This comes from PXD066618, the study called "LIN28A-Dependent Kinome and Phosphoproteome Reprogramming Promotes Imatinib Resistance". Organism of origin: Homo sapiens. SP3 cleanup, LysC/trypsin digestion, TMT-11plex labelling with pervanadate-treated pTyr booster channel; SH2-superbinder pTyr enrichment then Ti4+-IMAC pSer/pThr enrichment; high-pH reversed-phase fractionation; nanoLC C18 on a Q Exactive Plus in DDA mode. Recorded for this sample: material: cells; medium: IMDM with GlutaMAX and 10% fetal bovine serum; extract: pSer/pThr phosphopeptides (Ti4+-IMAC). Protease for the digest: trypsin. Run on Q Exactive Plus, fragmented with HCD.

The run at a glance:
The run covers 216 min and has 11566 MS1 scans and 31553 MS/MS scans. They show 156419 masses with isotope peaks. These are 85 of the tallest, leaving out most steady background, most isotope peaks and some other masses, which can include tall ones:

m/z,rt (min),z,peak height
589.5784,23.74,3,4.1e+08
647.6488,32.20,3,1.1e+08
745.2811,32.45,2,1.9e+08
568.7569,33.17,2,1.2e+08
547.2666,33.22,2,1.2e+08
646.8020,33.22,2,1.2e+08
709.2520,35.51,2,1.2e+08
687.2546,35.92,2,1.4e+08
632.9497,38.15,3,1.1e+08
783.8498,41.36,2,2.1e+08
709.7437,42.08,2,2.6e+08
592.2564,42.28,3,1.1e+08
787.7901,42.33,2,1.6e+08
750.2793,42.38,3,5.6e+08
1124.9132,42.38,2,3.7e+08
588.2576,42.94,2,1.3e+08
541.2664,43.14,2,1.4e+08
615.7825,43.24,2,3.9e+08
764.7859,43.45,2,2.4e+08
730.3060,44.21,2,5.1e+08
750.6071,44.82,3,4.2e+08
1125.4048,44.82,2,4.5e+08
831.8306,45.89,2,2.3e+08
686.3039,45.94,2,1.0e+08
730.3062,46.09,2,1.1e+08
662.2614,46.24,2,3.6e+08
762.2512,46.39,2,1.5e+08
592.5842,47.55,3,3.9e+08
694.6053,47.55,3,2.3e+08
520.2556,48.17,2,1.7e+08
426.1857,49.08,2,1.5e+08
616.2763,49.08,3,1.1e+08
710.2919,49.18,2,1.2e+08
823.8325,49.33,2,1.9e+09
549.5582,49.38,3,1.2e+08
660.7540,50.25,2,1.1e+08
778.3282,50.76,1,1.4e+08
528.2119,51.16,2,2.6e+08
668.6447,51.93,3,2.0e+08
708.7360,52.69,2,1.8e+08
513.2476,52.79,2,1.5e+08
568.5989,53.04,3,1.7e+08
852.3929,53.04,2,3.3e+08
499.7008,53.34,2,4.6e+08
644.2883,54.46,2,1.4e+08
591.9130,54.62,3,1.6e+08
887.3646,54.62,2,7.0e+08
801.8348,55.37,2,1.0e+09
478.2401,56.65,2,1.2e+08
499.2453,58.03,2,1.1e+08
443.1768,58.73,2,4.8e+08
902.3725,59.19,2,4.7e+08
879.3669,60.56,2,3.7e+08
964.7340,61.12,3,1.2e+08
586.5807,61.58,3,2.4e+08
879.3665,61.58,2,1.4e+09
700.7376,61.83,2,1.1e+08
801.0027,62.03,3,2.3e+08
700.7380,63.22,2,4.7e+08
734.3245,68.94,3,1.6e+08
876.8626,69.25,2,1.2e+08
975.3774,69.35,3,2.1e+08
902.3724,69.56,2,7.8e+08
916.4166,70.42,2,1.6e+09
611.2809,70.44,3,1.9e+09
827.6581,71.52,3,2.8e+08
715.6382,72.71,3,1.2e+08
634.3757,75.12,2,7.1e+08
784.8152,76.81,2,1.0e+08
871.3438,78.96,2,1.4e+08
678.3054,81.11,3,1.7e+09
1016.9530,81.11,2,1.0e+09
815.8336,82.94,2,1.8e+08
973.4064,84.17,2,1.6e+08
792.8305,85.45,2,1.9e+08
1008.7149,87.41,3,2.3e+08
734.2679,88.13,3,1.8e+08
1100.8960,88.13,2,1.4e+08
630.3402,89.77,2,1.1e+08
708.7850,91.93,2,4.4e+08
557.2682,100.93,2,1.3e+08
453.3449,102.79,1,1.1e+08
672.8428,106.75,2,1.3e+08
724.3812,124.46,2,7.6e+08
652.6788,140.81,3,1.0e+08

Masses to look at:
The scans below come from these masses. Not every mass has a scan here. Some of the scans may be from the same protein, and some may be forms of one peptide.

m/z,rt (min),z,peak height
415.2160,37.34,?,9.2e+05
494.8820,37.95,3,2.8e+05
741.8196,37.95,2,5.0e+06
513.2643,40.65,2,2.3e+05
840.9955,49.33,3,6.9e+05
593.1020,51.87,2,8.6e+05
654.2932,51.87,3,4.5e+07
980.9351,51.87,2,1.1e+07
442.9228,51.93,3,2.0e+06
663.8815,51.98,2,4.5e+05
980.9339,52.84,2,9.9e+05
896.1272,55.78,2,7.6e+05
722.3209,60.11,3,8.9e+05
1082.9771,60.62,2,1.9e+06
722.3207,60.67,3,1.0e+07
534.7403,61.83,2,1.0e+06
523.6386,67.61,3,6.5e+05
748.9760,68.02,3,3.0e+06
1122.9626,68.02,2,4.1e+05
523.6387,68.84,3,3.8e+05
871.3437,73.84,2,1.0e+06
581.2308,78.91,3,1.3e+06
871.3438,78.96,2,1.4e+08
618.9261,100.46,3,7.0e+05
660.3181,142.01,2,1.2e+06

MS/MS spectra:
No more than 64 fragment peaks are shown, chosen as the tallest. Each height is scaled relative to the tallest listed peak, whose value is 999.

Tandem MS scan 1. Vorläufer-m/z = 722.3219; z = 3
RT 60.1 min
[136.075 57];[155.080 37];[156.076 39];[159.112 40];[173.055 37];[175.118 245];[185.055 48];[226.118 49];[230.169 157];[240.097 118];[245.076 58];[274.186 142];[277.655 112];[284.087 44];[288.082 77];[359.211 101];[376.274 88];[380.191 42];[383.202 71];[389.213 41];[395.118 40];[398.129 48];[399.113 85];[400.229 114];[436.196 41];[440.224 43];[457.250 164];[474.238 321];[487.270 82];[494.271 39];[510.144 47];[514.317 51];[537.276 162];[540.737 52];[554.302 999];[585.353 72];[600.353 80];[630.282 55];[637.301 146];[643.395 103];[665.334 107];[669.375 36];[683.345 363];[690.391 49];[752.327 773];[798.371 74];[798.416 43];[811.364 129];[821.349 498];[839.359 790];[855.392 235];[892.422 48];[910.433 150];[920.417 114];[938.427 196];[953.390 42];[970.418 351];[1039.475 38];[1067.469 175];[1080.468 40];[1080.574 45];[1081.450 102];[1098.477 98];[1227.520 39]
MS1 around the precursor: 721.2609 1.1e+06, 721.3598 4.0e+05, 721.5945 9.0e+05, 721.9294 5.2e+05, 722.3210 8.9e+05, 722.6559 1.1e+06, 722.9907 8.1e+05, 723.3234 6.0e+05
Proposed peptide: [+229.1629]-EDYDSVEQDGDEPGPQR (confidence 99%)
Protein: RNA-binding protein 8A (RBM8A, Q9Y5S9)
Ions assigned: 136.075 = imm(Y), 155.080 = internal-PG, 173.055 = internal-DG, 175.118 = y(1), 226.118 = internal-PQ, 230.169 = intact tag, 245.076 = internal-DE, 277.655 = y(5)^2, 288.082 = internal-DGD, 359.211 = b(1), 380.191 = internal-PGPQ, 383.202 = y(3)-NH3, 400.229 = y(3), 440.224 = y(4)-NH3, 457.250 = y(4), 474.238 = b(2), 537.276 = y(5)-NH3, 540.737 = y(10)-H2O^2, 554.302 = y(5), 637.301 = b(3), 665.334 = y(6)-H2O, 683.345 = y(6), 752.327 = b(4), 798.371 = y(7), 811.364 = a(5), 821.349 = b(5)-H2O, 839.359 = b(5), 855.392 = y(8), 910.433 = a(6), 920.417 = b(6)-H2O, 938.427 = b(6), 953.390 = y(9)-NH3, 970.418 = y(9), 1039.475 = a(7), 1067.469 = b(7), 1080.468 = y(10)-H2O, 1081.450 = y(10)-NH3, 1098.477 = y(10), 1227.520 = y(11)

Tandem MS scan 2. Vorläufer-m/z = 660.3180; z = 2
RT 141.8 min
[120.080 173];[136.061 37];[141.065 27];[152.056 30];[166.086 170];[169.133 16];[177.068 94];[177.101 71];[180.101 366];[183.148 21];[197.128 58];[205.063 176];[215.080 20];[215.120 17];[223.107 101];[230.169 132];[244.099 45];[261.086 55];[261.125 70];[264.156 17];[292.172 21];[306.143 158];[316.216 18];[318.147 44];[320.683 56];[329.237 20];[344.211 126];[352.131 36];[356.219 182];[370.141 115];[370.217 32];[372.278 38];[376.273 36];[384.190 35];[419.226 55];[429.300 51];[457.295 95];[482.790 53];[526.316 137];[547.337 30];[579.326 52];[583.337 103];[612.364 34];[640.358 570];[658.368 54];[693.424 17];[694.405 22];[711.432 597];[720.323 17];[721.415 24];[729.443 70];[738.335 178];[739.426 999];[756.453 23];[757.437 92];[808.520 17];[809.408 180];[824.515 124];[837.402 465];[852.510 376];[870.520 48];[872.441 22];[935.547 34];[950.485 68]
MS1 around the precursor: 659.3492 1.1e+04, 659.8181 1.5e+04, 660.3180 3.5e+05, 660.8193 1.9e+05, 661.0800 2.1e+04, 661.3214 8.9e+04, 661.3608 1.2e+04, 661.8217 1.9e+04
Proposed peptide: [+229.1629]-NLS[+79.9663]GGVLM[+15.9949]GF (confidence 99%)
Protein: C-myc promoter-binding protein (DENND4A, Q7Z401)
Ions assigned: 120.080 = imm(F), 166.086 = y(1), 177.068 = internal-M[+15.9949]G-CO, 205.063 = internal-M[+15.9949]G, 223.107 = y(2), 230.169 = intact tag, 261.125 = internal-LM[+15.9949], 306.143 = y(3)-CH4SO, 316.216 = a(1), 318.147 = internal-LM[+15.9949]G, 344.211 = b(1), 352.131 = y(3)-H2O, 370.141 = y(3), 419.226 = y(4)-CH4SO, 429.300 = a(2), 457.295 = b(2), 526.316 = b(3)-H3PO4, 583.337 = b(4)-H3PO4, 640.358 = b(5)-H3PO4, 720.323 = b(5)-H2O, 738.335 = b(5), 739.426 = b(6)-H3PO4, 809.408 = a(6), 837.402 = b(6), 852.510 = b(7)-H3PO4, 950.485 = b(7)

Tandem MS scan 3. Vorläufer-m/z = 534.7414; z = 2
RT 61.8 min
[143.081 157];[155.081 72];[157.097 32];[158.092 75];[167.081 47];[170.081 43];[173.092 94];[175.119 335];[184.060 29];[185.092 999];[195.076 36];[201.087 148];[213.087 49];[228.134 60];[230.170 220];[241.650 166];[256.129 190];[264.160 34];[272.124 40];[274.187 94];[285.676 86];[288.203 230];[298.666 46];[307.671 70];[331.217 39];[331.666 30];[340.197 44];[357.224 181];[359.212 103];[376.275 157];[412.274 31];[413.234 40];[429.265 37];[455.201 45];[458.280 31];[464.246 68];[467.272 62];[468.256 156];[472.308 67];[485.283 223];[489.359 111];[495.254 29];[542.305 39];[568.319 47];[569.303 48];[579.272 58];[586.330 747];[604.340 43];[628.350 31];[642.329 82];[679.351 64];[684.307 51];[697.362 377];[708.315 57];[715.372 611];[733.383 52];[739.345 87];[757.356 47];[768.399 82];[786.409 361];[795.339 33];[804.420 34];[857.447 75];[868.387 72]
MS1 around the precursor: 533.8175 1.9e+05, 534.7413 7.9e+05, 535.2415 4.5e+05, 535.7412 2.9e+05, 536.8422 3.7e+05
Proposed peptide: [+42.0106]-AAAETQS[+79.9663]LR (confidence 99%)
Protein: Serine/threonine-protein kinase PRP4 homolog (PRP4K, Q13523)
Ions assigned: 143.081 = internal-AA, 157.097 = a(2), 158.092 = y(1)-NH3, 167.081 = b(2)-H2O, 173.092 = internal-AE-CO, 175.119 = y(1), 185.092 = b(2), 201.087 = internal-AE, 228.134 = a(3), 256.129 = b(3), 272.124 = internal-AAE, 288.203 = y(2), 357.224 = y(3)-H3PO4, 455.201 = y(3), 485.283 = y(4)-H3PO4, 586.330 = y(5)-H3PO4, 684.307 = y(5), 715.372 = y(6)-H3PO4, 786.409 = y(7)-H3PO4, 795.339 = y(6)-H2O, 857.447 = y(8)-H3PO4

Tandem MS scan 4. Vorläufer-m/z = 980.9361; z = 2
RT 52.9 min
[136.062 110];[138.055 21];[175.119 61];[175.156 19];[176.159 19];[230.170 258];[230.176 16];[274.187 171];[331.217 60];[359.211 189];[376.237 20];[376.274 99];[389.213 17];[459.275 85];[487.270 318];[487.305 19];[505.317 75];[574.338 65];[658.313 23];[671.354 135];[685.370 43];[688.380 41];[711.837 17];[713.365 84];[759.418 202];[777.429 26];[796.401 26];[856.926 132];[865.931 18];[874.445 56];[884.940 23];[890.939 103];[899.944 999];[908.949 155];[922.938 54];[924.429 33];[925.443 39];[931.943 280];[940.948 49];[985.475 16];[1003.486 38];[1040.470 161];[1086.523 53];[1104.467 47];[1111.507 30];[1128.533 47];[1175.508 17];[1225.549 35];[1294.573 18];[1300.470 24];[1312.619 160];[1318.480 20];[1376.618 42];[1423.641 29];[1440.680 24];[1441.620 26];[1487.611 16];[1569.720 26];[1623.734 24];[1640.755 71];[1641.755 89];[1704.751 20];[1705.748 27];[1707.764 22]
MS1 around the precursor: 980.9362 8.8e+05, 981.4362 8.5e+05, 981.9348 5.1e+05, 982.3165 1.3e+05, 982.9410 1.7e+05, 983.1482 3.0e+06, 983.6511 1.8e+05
Proposed peptide: [+229.1629]-EQPEM[+15.9949]EDANS[+79.9663]EK[+229.1629] (confidence 99%)
Protein: Serine/threonine-protein kinase PRP4 homolog (PRP4K, Q13523)
Ions assigned: 230.170 = intact tag, 331.217 = a(1), 359.211 = b(1), 376.274 = y(1), 459.275 = a(2), 487.270 = b(2), 487.305 = y(2)-H2O, 505.317 = y(2), 574.338 = y(3)-H3PO4, 685.370 = a(4), 688.380 = y(4)-H3PO4, 713.365 = b(4), 759.418 = y(5)-H3PO4, 796.401 = b(5)-CH4SO, 874.445 = y(6)-H3PO4, 925.443 = b(6)-CH4SO, 931.943 = p-H3PO4^2, 1003.486 = y(7)-H3PO4, 1040.470 = b(7)-CH4SO, 1104.467 = b(7), 1111.507 = b(8)-CH4SO, 1175.508 = b(8), 1225.549 = b(9)-CH4SO, 1376.618 = y(10)-H3PO4, 1487.611 = b(11)-H3PO4

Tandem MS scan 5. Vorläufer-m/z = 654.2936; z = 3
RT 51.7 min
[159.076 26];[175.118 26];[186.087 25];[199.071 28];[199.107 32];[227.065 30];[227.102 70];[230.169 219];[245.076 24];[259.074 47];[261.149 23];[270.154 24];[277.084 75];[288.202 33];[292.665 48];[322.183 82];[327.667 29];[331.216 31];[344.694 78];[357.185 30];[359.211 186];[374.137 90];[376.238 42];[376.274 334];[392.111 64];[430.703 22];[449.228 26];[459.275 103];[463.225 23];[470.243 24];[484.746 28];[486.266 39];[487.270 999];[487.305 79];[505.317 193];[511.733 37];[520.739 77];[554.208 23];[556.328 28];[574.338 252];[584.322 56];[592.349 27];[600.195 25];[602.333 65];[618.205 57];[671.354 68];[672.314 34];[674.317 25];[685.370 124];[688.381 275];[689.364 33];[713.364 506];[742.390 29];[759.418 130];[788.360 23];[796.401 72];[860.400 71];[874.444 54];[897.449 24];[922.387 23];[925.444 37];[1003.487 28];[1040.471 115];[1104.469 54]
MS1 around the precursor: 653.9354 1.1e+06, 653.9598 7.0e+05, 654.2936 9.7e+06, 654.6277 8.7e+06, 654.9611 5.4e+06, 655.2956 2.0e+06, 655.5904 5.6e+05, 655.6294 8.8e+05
The same neutral mass as scan 4, at another charge. Shared peaks include that scan's b(1), b(2), b(4), b(7), y(1) and y(2).
Proposed peptide: [+229.1629]-EQPEM[+15.9949]EDANS[+79.9663]EK[+229.1629] (confidence 99%)
Protein: Serine/threonine-protein kinase PRP4 homolog (PRP4K, Q13523)
Ions assigned: 186.087 = internal-AN, 199.107 = internal-PE-CO, 227.065 = internal-ED-H2O, 227.102 = internal-PE, 230.169 = intact tag, 245.076 = internal-ED, 259.074 = internal-EM[+15.9949]-H2O, 277.084 = internal-EM[+15.9949], 331.216 = a(1), 344.694 = y(4)-H3PO4^2, 359.211 = b(1), 374.137 = internal-PEM[+15.9949], 376.274 = y(1), 392.111 = internal-M[+15.9949]ED, 459.275 = a(2), 470.243 = b(2)-NH3, 487.270 = b(2), 487.305 = y(2)-H2O, 505.317 = y(2), 556.328 = a(3), 574.338 = y(3)-H3PO4, 584.322 = b(3), 618.205 = internal-PEM[+15.9949]ED, 672.314 = y(3), 685.370 = a(4), 688.381 = y(4)-H3PO4, 713.364 = b(4), 759.418 = y(5)-H3PO4, 796.401 = b(5)-CH4SO, 860.400 = b(5), 874.444 = y(6)-H3PO4, 925.444 = b(6)-CH4SO, 1003.487 = y(7)-H3PO4, 1040.471 = b(7)-CH4SO, 1104.469 = b(7)

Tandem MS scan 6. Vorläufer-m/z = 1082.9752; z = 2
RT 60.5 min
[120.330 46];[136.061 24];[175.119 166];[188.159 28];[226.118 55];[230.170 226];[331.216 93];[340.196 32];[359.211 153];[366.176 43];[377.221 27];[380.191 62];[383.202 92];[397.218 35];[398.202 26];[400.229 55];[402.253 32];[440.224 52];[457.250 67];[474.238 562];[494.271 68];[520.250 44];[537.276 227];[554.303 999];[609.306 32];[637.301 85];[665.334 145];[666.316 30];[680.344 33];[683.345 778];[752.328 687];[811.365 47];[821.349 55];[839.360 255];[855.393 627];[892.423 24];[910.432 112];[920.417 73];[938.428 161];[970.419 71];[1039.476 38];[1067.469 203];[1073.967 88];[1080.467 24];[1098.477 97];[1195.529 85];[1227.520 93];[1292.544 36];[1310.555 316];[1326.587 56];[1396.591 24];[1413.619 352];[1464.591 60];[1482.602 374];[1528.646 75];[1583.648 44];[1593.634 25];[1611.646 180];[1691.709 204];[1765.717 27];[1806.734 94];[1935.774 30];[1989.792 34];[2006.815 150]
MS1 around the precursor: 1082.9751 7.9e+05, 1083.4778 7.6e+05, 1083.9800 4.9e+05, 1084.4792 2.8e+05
Same neutral mass as scan 1, in a different charge state and at about the same time. The peaks in common include that scan's y(3), y(4), y(5), y(6), y(8), y(9), y(10) and y(11).
Proposed peptide: [+229.1629]-EDYDSVEQDGDEPGPQR (confidence 99%)
Protein: RNA-binding protein 8A (RBM8A, Q9Y5S9)
Ions assigned: 175.119 = y(1), 226.118 = internal-PQ, 230.170 = intact tag, 331.216 = a(1), 359.211 = b(1), 380.191 = internal-PGPQ, 383.202 = y(3)-NH3, 400.229 = y(3), 440.224 = y(4)-NH3, 457.250 = y(4), 474.238 = b(2), 537.276 = y(5)-NH3, 554.303 = y(5), 609.306 = a(3), 637.301 = b(3), 665.334 = y(6)-H2O, 666.316 = y(6)-NH3, 683.345 = y(6), 752.328 = b(4), 811.365 = a(5), 821.349 = b(5)-H2O, 839.360 = b(5), 855.393 = y(8), 910.432 = a(6), 920.417 = b(6)-H2O, 938.428 = b(6), 970.419 = y(9), 1039.476 = a(7), 1067.469 = b(7), 1073.967 = p-H2O^2, 1080.467 = y(10)-H2O, 1098.477 = y(10), 1195.529 = b(8), 1227.520 = y(11), 1292.544 = b(9)-H2O, 1310.555 = b(9), 1326.587 = y(12), 1396.591 = y(13)-NH3, 1413.619 = y(13), 1464.591 = b(11)-H2O, 1482.602 = b(11), 1528.646 = y(14), 1583.648 = a(12), 1593.634 = b(12)-H2O, 1611.646 = b(12), 1691.709 = y(15), 1765.717 = b(14), 1806.734 = y(16)

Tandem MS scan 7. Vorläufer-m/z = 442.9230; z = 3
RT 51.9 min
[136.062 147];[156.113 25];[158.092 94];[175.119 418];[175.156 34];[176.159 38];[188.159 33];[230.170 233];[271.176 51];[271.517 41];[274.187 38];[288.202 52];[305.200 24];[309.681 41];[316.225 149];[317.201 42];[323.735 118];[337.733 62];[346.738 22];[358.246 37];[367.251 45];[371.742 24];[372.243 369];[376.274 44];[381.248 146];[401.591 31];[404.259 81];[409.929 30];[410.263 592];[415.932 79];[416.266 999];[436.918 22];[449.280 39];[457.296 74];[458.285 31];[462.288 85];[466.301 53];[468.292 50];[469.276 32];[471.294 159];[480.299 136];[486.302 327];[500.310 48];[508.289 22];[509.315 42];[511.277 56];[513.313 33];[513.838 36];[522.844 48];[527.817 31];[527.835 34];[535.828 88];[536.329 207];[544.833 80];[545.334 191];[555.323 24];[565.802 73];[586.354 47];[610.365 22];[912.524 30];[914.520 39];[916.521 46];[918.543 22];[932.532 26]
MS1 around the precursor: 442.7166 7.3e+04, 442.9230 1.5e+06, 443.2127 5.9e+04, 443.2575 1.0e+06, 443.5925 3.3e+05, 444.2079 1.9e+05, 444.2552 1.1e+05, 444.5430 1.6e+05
Proposed peptide: [+229.1629]-SK[+229.1629]S[+79.9663]PTLR (confidence 99%)
Protein: Serine/threonine-protein kinase PRP4 homolog (PRP4K, Q13523)
Ions assigned: 158.092 = y(1)-NH3, 175.119 = y(1), 230.170 = intact tag, 271.176 = y(2)-NH3, 288.202 = y(2), 317.201 = b(1), 337.733 = b(2)^2, 372.243 = b(3)-H3PO4^2, 410.263 = p-H3PO4^3, 436.918 = p-H2O^3, 468.292 = y(4)-H2O, 469.276 = y(4)-NH3, 471.294 = b(5)-H3PO4^2, 486.302 = y(4), 511.277 = b(5)-H2O^2, 527.835 = b(6)-H3PO4^2, 555.323 = y(5)-H3PO4

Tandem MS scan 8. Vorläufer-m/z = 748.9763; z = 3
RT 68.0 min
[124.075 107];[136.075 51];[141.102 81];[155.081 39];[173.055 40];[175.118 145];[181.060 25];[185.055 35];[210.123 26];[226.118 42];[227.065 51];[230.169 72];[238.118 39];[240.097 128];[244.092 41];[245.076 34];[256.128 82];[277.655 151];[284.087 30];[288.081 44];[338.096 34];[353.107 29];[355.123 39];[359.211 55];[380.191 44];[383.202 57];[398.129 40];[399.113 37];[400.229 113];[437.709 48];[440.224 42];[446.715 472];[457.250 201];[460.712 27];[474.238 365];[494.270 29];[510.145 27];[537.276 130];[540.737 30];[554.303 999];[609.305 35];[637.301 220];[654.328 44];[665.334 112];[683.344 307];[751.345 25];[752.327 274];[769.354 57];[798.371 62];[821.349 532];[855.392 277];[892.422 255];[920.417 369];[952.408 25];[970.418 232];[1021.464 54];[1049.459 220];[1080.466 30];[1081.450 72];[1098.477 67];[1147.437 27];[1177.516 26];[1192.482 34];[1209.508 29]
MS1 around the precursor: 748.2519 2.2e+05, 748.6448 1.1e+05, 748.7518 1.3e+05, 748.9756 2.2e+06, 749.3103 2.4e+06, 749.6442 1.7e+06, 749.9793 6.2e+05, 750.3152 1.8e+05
Relative to scan 1, this peptide measures about 79.96 Da heavier. Shared peaks include scan 1's y(4), y(5), y(5)^2, y(6), y(7), y(8), y(9) and y(10). Shifted by that mass: that scan's b(7) to 1147.437.
Proposed peptide: [+229.1629]-EDYDS[+79.9663]VEQDGDEPGPQR (confidence 99%)
Protein: RNA-binding protein 8A (RBM8A, Q9Y5S9)
Ions assigned: 136.075 = imm(Y), 155.081 = internal-PG, 173.055 = internal-DG, 175.118 = y(1), 226.118 = internal-PQ, 227.065 = internal-DE-H2O, 230.169 = intact tag, 244.092 = internal-QD, 245.076 = internal-DE, 277.655 = y(5)^2, 288.081 = internal-DGD, 359.211 = b(1), 380.191 = internal-PGPQ, 383.202 = y(3)-NH3, 400.229 = y(3), 440.224 = y(4)-NH3, 457.250 = y(4), 474.238 = b(2), 537.276 = y(5)-NH3, 540.737 = y(10)-H2O^2, 554.303 = y(5), 609.305 = a(3), 637.301 = b(3), 665.334 = y(6)-H2O, 683.344 = y(6), 752.327 = b(4), 798.371 = y(7), 821.349 = b(5)-H3PO4, 855.392 = y(8), 920.417 = b(6)-H3PO4, 952.408 = y(9)-H2O, 970.418 = y(9), 1049.459 = b(7)-H3PO4, 1080.466 = y(10)-H2O, 1081.450 = y(10)-NH3, 1098.477 = y(10), 1147.437 = b(7), 1177.516 = b(8)-H3PO4, 1209.508 = y(11)-H2O

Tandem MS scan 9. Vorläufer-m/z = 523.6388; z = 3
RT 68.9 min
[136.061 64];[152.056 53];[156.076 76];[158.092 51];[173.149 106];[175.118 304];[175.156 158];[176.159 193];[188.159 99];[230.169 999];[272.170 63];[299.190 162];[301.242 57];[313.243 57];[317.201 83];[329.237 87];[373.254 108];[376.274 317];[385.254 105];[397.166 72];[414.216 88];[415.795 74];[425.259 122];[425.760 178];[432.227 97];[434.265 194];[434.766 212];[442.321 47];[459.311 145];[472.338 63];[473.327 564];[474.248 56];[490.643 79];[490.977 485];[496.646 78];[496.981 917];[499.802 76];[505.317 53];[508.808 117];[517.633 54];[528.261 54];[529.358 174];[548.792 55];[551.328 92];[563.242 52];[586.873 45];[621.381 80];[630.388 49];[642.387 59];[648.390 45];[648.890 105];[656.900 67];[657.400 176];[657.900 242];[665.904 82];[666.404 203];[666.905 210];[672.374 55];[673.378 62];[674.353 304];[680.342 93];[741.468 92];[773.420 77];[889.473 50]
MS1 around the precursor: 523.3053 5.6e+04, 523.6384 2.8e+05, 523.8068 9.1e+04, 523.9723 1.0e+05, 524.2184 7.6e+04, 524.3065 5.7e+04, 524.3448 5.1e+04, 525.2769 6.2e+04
Proposed peptide: [+229.1629]-S[+79.9663]DNIK[+229.1629]PK[+229.1629] (confidence 99%)
Protein: Survival motor neuron protein (SMN1, Q16637)
Ions assigned: 230.169 = intact tag, 376.274 = y(1), 397.166 = b(1), 414.216 = b(2)-H3PO4, 415.795 = y(3)^2, 472.338 = y(4)^2, 473.327 = y(2), 490.977 = p-H3PO4^3, 499.802 = b(5)-H3PO4^2, 517.633 = p-H2O^3, 528.261 = b(3)-H3PO4, 529.358 = y(5)^2, 548.792 = b(5)^2, 586.873 = y(6)^2

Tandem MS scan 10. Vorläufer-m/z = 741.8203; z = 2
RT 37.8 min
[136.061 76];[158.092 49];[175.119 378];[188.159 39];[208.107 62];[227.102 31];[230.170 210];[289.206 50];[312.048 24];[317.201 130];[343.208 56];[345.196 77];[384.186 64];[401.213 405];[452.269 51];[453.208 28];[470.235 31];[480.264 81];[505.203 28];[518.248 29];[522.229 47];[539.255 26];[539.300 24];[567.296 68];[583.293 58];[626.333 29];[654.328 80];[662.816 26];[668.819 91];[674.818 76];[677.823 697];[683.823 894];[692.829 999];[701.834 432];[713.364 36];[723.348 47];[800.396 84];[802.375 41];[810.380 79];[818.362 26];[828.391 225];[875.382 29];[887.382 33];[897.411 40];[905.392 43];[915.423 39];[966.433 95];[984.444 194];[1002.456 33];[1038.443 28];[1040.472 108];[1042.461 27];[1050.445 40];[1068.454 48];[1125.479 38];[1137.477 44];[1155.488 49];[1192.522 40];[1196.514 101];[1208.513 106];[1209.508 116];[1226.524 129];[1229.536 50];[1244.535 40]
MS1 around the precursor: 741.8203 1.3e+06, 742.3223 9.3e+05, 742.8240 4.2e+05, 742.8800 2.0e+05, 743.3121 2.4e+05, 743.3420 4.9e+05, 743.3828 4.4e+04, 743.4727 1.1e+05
Proposed peptide: [+229.1629]-SYSSSSSS[+79.9663]PER (confidence 99%)
Protein: Zinc finger Ran-binding domain-containing protein 2 (ZRANB2, O95218)
Ions assigned: 158.092 = y(1)-NH3, 175.119 = y(1), 227.102 = internal-PE, 230.170 = intact tag, 289.206 = a(1), 317.201 = b(1), 384.186 = y(3)-NH3, 401.213 = y(3), 452.269 = a(2), 470.235 = y(4)-H3PO4, 480.264 = b(2), 539.300 = a(3), 567.296 = b(3), 626.333 = a(4), 654.328 = b(4), 692.829 = p-H3PO4^2, 723.348 = b(5)-H2O, 800.396 = a(6), 810.380 = b(6)-H2O, 818.362 = y(8)-H3PO4, 828.391 = b(6), 897.411 = b(7)-H2O, 905.392 = y(9)-H3PO4, 915.423 = b(7), 984.444 = b(8)-H3PO4, 1068.454 = y(10)-H3PO4

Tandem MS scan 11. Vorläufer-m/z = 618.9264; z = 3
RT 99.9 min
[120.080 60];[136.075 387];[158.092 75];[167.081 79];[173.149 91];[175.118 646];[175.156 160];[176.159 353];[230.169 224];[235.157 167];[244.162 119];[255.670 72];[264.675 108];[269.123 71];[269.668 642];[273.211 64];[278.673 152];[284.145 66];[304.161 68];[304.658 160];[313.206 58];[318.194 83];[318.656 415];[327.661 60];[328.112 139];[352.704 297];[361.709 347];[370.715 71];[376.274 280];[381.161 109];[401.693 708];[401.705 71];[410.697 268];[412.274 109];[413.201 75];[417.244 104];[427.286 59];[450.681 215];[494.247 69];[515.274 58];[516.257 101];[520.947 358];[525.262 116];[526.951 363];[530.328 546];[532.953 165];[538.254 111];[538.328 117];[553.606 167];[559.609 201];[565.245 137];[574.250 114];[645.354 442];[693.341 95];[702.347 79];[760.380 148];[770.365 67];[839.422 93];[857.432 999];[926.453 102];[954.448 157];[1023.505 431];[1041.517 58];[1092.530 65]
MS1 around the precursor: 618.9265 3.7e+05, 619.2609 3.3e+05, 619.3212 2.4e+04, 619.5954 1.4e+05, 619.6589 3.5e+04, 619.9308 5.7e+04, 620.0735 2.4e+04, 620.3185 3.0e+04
Proposed peptide: [+229.1629]-T[+79.9663]RS[+79.9663]PS[+79.9663]PDDILER (confidence 99%)
Protein: Serine/threonine-protein kinase PRP4 homolog (PRP4K, Q13523)
Ions assigned: 158.092 = y(1)-NH3, 175.118 = y(1), 230.169 = intact tag, 235.157 = b(2)-H3PO4^2, 284.145 = b(2)^2, 304.161 = y(2), 318.656 = b(3)-H3PO4^2, 328.112 = internal-PDD, 417.244 = y(3), 450.681 = b(5)-H3PO4^2, 530.328 = y(4), 645.354 = y(5), 760.380 = y(6), 839.422 = y(7)-H2O, 857.432 = y(7), 926.453 = y(8)-H3PO4, 1023.505 = y(9)-H3PO4

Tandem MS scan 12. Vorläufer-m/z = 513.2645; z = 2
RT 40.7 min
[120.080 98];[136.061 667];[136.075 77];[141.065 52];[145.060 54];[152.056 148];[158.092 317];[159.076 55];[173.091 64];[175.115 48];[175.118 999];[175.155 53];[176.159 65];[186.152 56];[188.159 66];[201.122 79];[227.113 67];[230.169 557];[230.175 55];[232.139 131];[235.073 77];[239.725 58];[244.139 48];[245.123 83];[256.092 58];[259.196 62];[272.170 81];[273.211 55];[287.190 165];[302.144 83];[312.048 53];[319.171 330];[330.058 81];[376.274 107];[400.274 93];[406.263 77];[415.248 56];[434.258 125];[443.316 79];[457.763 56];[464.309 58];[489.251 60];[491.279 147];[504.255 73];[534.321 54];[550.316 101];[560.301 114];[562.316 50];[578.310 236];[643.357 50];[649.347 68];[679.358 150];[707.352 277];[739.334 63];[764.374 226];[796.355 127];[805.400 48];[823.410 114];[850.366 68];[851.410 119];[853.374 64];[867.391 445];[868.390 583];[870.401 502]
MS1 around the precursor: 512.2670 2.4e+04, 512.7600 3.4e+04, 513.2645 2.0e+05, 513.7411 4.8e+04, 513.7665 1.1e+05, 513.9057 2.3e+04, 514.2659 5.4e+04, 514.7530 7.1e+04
Proposed peptide: [+229.1629]-GFGSEGSR (confidence 99%)
Protein: a variant or close relative of RNA-binding protein 8A (RBM8A, Q9Y5S9)
Ions assigned: 120.080 = imm(F), 158.092 = y(1)-NH3, 175.118 = y(1), 230.169 = intact tag, 244.139 = y(2)-H2O, 245.123 = y(2)-NH3, 259.196 = a(1), 287.190 = b(1), 302.144 = y(3)-NH3, 319.171 = y(3), 406.263 = a(2), 434.258 = b(2), 491.279 = b(3), 504.255 = p-H2O^2, 550.316 = a(4), 560.301 = b(4)-H2O, 578.310 = b(4), 679.358 = a(5), 707.352 = b(5), 739.334 = y(7), 764.374 = b(6), 823.410 = a(7), 851.410 = b(7)

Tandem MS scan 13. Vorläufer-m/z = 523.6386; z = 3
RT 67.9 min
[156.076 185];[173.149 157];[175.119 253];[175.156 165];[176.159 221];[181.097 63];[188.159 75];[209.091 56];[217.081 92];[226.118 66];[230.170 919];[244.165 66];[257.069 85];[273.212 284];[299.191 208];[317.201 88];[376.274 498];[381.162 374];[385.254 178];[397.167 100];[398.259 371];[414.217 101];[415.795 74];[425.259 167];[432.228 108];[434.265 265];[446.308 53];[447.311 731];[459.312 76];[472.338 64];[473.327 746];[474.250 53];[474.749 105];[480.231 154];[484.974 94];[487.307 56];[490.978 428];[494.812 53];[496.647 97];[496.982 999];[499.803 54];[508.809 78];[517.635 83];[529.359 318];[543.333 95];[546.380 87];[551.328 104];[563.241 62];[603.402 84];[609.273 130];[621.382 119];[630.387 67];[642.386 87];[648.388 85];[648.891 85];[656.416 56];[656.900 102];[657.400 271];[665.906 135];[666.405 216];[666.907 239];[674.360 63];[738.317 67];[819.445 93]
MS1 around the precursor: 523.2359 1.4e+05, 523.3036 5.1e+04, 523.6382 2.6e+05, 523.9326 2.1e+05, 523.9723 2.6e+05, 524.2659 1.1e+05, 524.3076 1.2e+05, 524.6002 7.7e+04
The same precursor as scan 9. Shared peaks include that scan's b(1), y(1), y(2), y(3)^2, y(4)^2 and y(5)^2.
Proposed peptide: [+229.1629]-S[+79.9663]DNIK[+229.1629]PK[+229.1629] (confidence 99%)
Protein: Survival motor neuron protein (SMN1, Q16637)
Ions assigned: 230.170 = intact tag, 376.274 = y(1), 397.167 = b(1), 414.217 = b(2)-H3PO4, 415.795 = y(3)^2, 472.338 = y(4)^2, 473.327 = y(2), 490.978 = p-H3PO4^3, 499.803 = b(5)-H3PO4^2, 517.635 = p-H2O^3, 529.359 = y(5)^2

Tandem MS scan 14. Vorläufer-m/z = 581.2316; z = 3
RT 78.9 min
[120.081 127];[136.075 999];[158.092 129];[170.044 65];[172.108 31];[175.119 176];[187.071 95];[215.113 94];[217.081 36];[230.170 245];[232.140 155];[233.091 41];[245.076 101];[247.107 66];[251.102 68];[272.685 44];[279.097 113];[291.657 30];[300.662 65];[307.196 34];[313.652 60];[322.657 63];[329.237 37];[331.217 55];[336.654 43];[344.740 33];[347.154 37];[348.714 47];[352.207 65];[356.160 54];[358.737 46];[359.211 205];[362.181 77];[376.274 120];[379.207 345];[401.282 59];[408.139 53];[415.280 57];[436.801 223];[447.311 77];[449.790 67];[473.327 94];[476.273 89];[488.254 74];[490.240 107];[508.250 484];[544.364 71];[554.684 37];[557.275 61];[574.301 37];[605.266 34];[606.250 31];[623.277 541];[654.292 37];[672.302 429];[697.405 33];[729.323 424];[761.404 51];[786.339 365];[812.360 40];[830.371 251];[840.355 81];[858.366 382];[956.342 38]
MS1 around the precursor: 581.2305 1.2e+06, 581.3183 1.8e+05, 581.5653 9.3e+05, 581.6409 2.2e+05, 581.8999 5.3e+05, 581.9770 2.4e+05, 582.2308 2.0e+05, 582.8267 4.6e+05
Proposed peptide: [+229.1629]-EES[+79.9663]DGEYDEFGR (confidence 99%)
Protein: Zinc finger Ran-binding domain-containing protein 2 (ZRANB2, O95218)
Ions assigned: 120.081 = imm(F), 136.075 = imm(Y), 158.092 = y(1)-NH3, 175.119 = y(1), 187.071 = internal-GE, 215.113 = y(2)-NH3, 217.081 = internal-DE-CO, 230.170 = intact tag, 232.140 = y(2), 245.076 = internal-DE, 251.102 = internal-YD-CO, 279.097 = internal-YD, 331.217 = a(1), 359.211 = b(1), 362.181 = y(3)-NH3, 379.207 = y(3), 408.139 = internal-EYD, 488.254 = b(2), 490.240 = y(4)-H2O, 508.250 = y(4), 557.275 = b(3)-H3PO4, 605.266 = y(5)-H2O, 606.250 = y(5)-NH3, 623.277 = y(5), 672.302 = b(4)-H3PO4, 729.323 = b(5)-H3PO4, 786.339 = y(6), 858.366 = b(6)-H3PO4, 956.342 = b(6)

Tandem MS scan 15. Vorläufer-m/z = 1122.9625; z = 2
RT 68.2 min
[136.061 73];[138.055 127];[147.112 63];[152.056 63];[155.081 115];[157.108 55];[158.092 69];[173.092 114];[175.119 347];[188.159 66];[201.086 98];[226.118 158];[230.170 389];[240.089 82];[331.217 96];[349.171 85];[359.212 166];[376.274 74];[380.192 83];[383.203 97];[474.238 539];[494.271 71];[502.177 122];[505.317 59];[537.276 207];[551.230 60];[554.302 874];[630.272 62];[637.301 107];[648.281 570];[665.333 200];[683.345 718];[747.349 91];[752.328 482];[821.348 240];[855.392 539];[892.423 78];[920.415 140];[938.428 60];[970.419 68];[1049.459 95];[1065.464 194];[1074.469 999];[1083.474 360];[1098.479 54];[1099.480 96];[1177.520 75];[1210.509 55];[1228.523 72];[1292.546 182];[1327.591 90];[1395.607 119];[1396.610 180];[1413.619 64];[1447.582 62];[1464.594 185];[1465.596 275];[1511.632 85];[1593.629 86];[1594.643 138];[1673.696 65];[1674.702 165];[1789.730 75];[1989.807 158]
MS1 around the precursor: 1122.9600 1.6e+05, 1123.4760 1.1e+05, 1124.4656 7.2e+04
The same neutral mass as scan 8, in a different charge state and at about the same time. Recurring here: scan 8's b(3), b(4), y(1), y(5), y(6), y(8), y(9) and y(10).
Proposed peptide: [+229.1629]-EDYDS[+79.9663]VEQDGDEPGPQR (confidence 99%)
Protein: RNA-binding protein 8A (RBM8A, Q9Y5S9)
Ions assigned: 155.081 = internal-PG, 157.108 = y(1)-H2O, 158.092 = y(1)-NH3, 175.119 = y(1), 226.118 = internal-PQ, 230.170 = intact tag, 331.217 = a(1), 359.212 = b(1), 380.192 = internal-PGPQ, 383.203 = y(3)-NH3, 474.238 = b(2), 537.276 = y(5)-NH3, 554.302 = y(5), 637.301 = b(3), 665.333 = y(6)-H2O, 683.345 = y(6), 752.328 = b(4), 821.348 = b(5)-H3PO4, 855.392 = y(8), 920.415 = b(6)-H3PO4, 970.419 = y(9), 1049.459 = b(7)-H3PO4, 1098.479 = y(10), 1177.520 = b(8)-H3PO4, 1292.546 = b(9)-H3PO4, 1395.607 = y(13)-H3PO4, 1396.610 = y(13)-H3PO4 13C, 1464.594 = b(11)-H3PO4, 1465.596 = b(11)-H3PO4 13C, 1593.629 = b(12)-H3PO4, 1594.643 = b(12)-H3PO4 13C, 1673.696 = y(15)-H3PO4

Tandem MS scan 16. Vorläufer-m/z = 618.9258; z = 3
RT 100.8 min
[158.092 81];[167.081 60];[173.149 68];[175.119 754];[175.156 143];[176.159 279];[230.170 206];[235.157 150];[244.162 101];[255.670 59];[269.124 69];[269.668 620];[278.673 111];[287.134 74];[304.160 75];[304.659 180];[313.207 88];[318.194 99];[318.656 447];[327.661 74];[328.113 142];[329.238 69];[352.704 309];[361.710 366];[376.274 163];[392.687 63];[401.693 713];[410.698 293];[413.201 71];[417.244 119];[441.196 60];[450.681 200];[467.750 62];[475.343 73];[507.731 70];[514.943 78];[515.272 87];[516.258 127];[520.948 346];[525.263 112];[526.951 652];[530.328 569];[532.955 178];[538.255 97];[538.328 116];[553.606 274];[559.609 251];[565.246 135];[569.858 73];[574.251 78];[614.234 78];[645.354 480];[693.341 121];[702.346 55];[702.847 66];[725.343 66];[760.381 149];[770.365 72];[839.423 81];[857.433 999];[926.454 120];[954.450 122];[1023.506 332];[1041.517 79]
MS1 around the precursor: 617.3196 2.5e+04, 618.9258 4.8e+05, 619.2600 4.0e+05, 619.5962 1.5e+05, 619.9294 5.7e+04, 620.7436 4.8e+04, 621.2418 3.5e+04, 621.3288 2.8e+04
The same precursor as scan 11. Recurring here: that scan's y(1), y(2), y(3), y(4), y(5), y(6) and y(7).
Proposed peptide: [+229.1629]-T[+79.9663]RS[+79.9663]PS[+79.9663]PDDILER (confidence 99%)
Protein: Serine/threonine-protein kinase PRP4 homolog (PRP4K, Q13523)
Ions assigned: 158.092 = y(1)-NH3, 175.119 = y(1), 230.170 = intact tag, 235.157 = b(2)-H3PO4^2, 287.134 = y(2)-NH3, 304.160 = y(2), 318.656 = b(3)-H3PO4^2, 328.113 = internal-PDD, 417.244 = y(3), 441.196 = internal-PDDI, 450.681 = b(5)-H3PO4^2, 530.328 = y(4), 614.234 = b(8)-H3PO4^2, 645.354 = y(5), 760.381 = y(6), 839.423 = y(7)-H2O, 857.433 = y(7), 926.454 = y(8)-H3PO4, 1023.506 = y(9)-H3PO4

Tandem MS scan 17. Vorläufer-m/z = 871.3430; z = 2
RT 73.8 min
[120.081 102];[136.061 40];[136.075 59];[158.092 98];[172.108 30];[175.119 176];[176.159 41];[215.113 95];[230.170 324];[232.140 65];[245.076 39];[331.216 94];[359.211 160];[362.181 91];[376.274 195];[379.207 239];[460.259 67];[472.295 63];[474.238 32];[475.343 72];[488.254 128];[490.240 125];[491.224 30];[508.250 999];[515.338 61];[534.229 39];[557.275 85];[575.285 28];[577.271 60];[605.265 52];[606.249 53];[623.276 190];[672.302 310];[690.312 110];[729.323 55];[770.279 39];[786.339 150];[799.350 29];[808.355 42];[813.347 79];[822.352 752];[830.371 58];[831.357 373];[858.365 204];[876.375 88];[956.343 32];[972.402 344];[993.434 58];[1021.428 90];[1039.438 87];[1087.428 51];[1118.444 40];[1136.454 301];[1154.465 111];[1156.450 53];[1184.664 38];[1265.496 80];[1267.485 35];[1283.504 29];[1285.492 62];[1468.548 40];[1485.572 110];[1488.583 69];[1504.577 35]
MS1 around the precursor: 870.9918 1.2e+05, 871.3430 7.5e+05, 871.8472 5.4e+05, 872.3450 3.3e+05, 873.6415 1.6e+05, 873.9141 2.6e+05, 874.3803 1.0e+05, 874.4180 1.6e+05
The same neutral mass as scan 14, at another charge, but 5 min earlier. Shared peaks include scan 14's b(2), b(6), y(1), y(2), y(3), y(4), y(5) and y(6).
Proposed peptide: [+229.1629]-EES[+79.9663]DGEYDEFGR (confidence 99%)
Protein: Zinc finger Ran-binding domain-containing protein 2 (ZRANB2, O95218)
Ions assigned: 120.081 = imm(F), 136.075 = imm(Y), 158.092 = y(1)-NH3, 175.119 = y(1), 215.113 = y(2)-NH3, 230.170 = intact tag, 232.140 = y(2), 245.076 = internal-DE, 331.216 = a(1), 359.211 = b(1), 362.181 = y(3)-NH3, 379.207 = y(3), 460.259 = a(2), 488.254 = b(2), 490.240 = y(4)-H2O, 491.224 = y(4)-NH3, 508.250 = y(4), 557.275 = b(3)-H3PO4, 605.265 = y(5)-H2O, 606.249 = y(5)-NH3, 623.276 = y(5), 672.302 = b(4)-H3PO4, 729.323 = b(5)-H3PO4, 770.279 = b(4), 786.339 = y(6), 822.352 = p-H3PO4^2, 858.365 = b(6)-H3PO4, 956.343 = b(6), 972.402 = y(8), 1021.428 = b(7)-H3PO4, 1087.428 = y(9), 1136.454 = b(8)-H3PO4, 1156.450 = y(10)-H3PO4, 1265.496 = b(9)-H3PO4, 1285.492 = y(11)-H3PO4

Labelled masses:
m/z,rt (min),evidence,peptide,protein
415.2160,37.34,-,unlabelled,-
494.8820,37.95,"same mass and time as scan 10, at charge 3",[+229.1629]-SYSSSSSS[+79.9663]PER,ZRANB2
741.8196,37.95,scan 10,[+229.1629]-SYSSSSSS[+79.9663]PER,ZRANB2
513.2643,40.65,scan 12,[+229.1629]-GFGSEGSR,a variant or close relative of RBM8A
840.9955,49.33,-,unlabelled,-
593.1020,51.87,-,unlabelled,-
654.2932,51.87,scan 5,[+229.1629]-EQPEM[+15.9949]EDANS[+79.9663]EK[+229.1629],PRP4K
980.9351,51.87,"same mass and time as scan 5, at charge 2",[+229.1629]-EQPEM[+15.9949]EDANS[+79.9663]EK[+229.1629],PRP4K
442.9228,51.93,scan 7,[+229.1629]-SK[+229.1629]S[+79.9663]PTLR,PRP4K
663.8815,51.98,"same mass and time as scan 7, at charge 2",[+229.1629]-SK[+229.1629]S[+79.9663]PTLR,PRP4K
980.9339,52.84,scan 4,[+229.1629]-EQPEM[+15.9949]EDANS[+79.9663]EK[+229.1629],PRP4K
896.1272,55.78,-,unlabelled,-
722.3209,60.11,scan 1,[+229.1629]-EDYDSVEQDGDEPGPQR,RBM8A
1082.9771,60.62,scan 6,[+229.1629]-EDYDSVEQDGDEPGPQR,RBM8A
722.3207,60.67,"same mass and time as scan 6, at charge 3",[+229.1629]-EDYDSVEQDGDEPGPQR,RBM8A
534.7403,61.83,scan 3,[+42.0106]-AAAETQS[+79.9663]LR,PRP4K
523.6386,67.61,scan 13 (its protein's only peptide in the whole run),[+229.1629]-S[+79.9663]DNIK[+229.1629]PK[+229.1629],SMN1 (rests on one peptide)
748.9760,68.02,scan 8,[+229.1629]-EDYDS[+79.9663]VEQDGDEPGPQR,RBM8A
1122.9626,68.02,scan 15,[+229.1629]-EDYDS[+79.9663]VEQDGDEPGPQR,RBM8A
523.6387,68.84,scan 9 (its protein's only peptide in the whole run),[+229.1629]-S[+79.9663]DNIK[+229.1629]PK[+229.1629],SMN1 (rests on one peptide)
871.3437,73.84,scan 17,[+229.1629]-EES[+79.9663]DGEYDEFGR,ZRANB2
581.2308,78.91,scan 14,[+229.1629]-EES[+79.9663]DGEYDEFGR,ZRANB2
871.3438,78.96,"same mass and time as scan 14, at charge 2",[+229.1629]-EES[+79.9663]DGEYDEFGR,ZRANB2
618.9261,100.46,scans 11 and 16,[+229.1629]-T[+79.9663]RS[+79.9663]PS[+79.9663]PDDILER,PRP4K
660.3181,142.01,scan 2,[+229.1629]-NLS[+79.9663]GGVLM[+15.9949]GF,DENND4A

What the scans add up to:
- Scans 1, 6, 8, 12 and 15: 2 peptides of RNA-binding protein 8A (RBM8A, Q9Y5S9) or of its close relatives.
- Scans 3, 4, 5, 7, 11 and 16: 4 peptides of Serine/threonine-protein kinase PRP4 homolog (PRP4K, Q13523). These scans cover residues 2-22, 239-245 and 576-587 of its 1007 residues.
- Scans 10, 14 and 17: 2 peptides of Zinc finger Ran-binding domain-containing protein 2 (ZRANB2, O95218). These scans cover residues 118-129 and 273-283 of its 330 residues.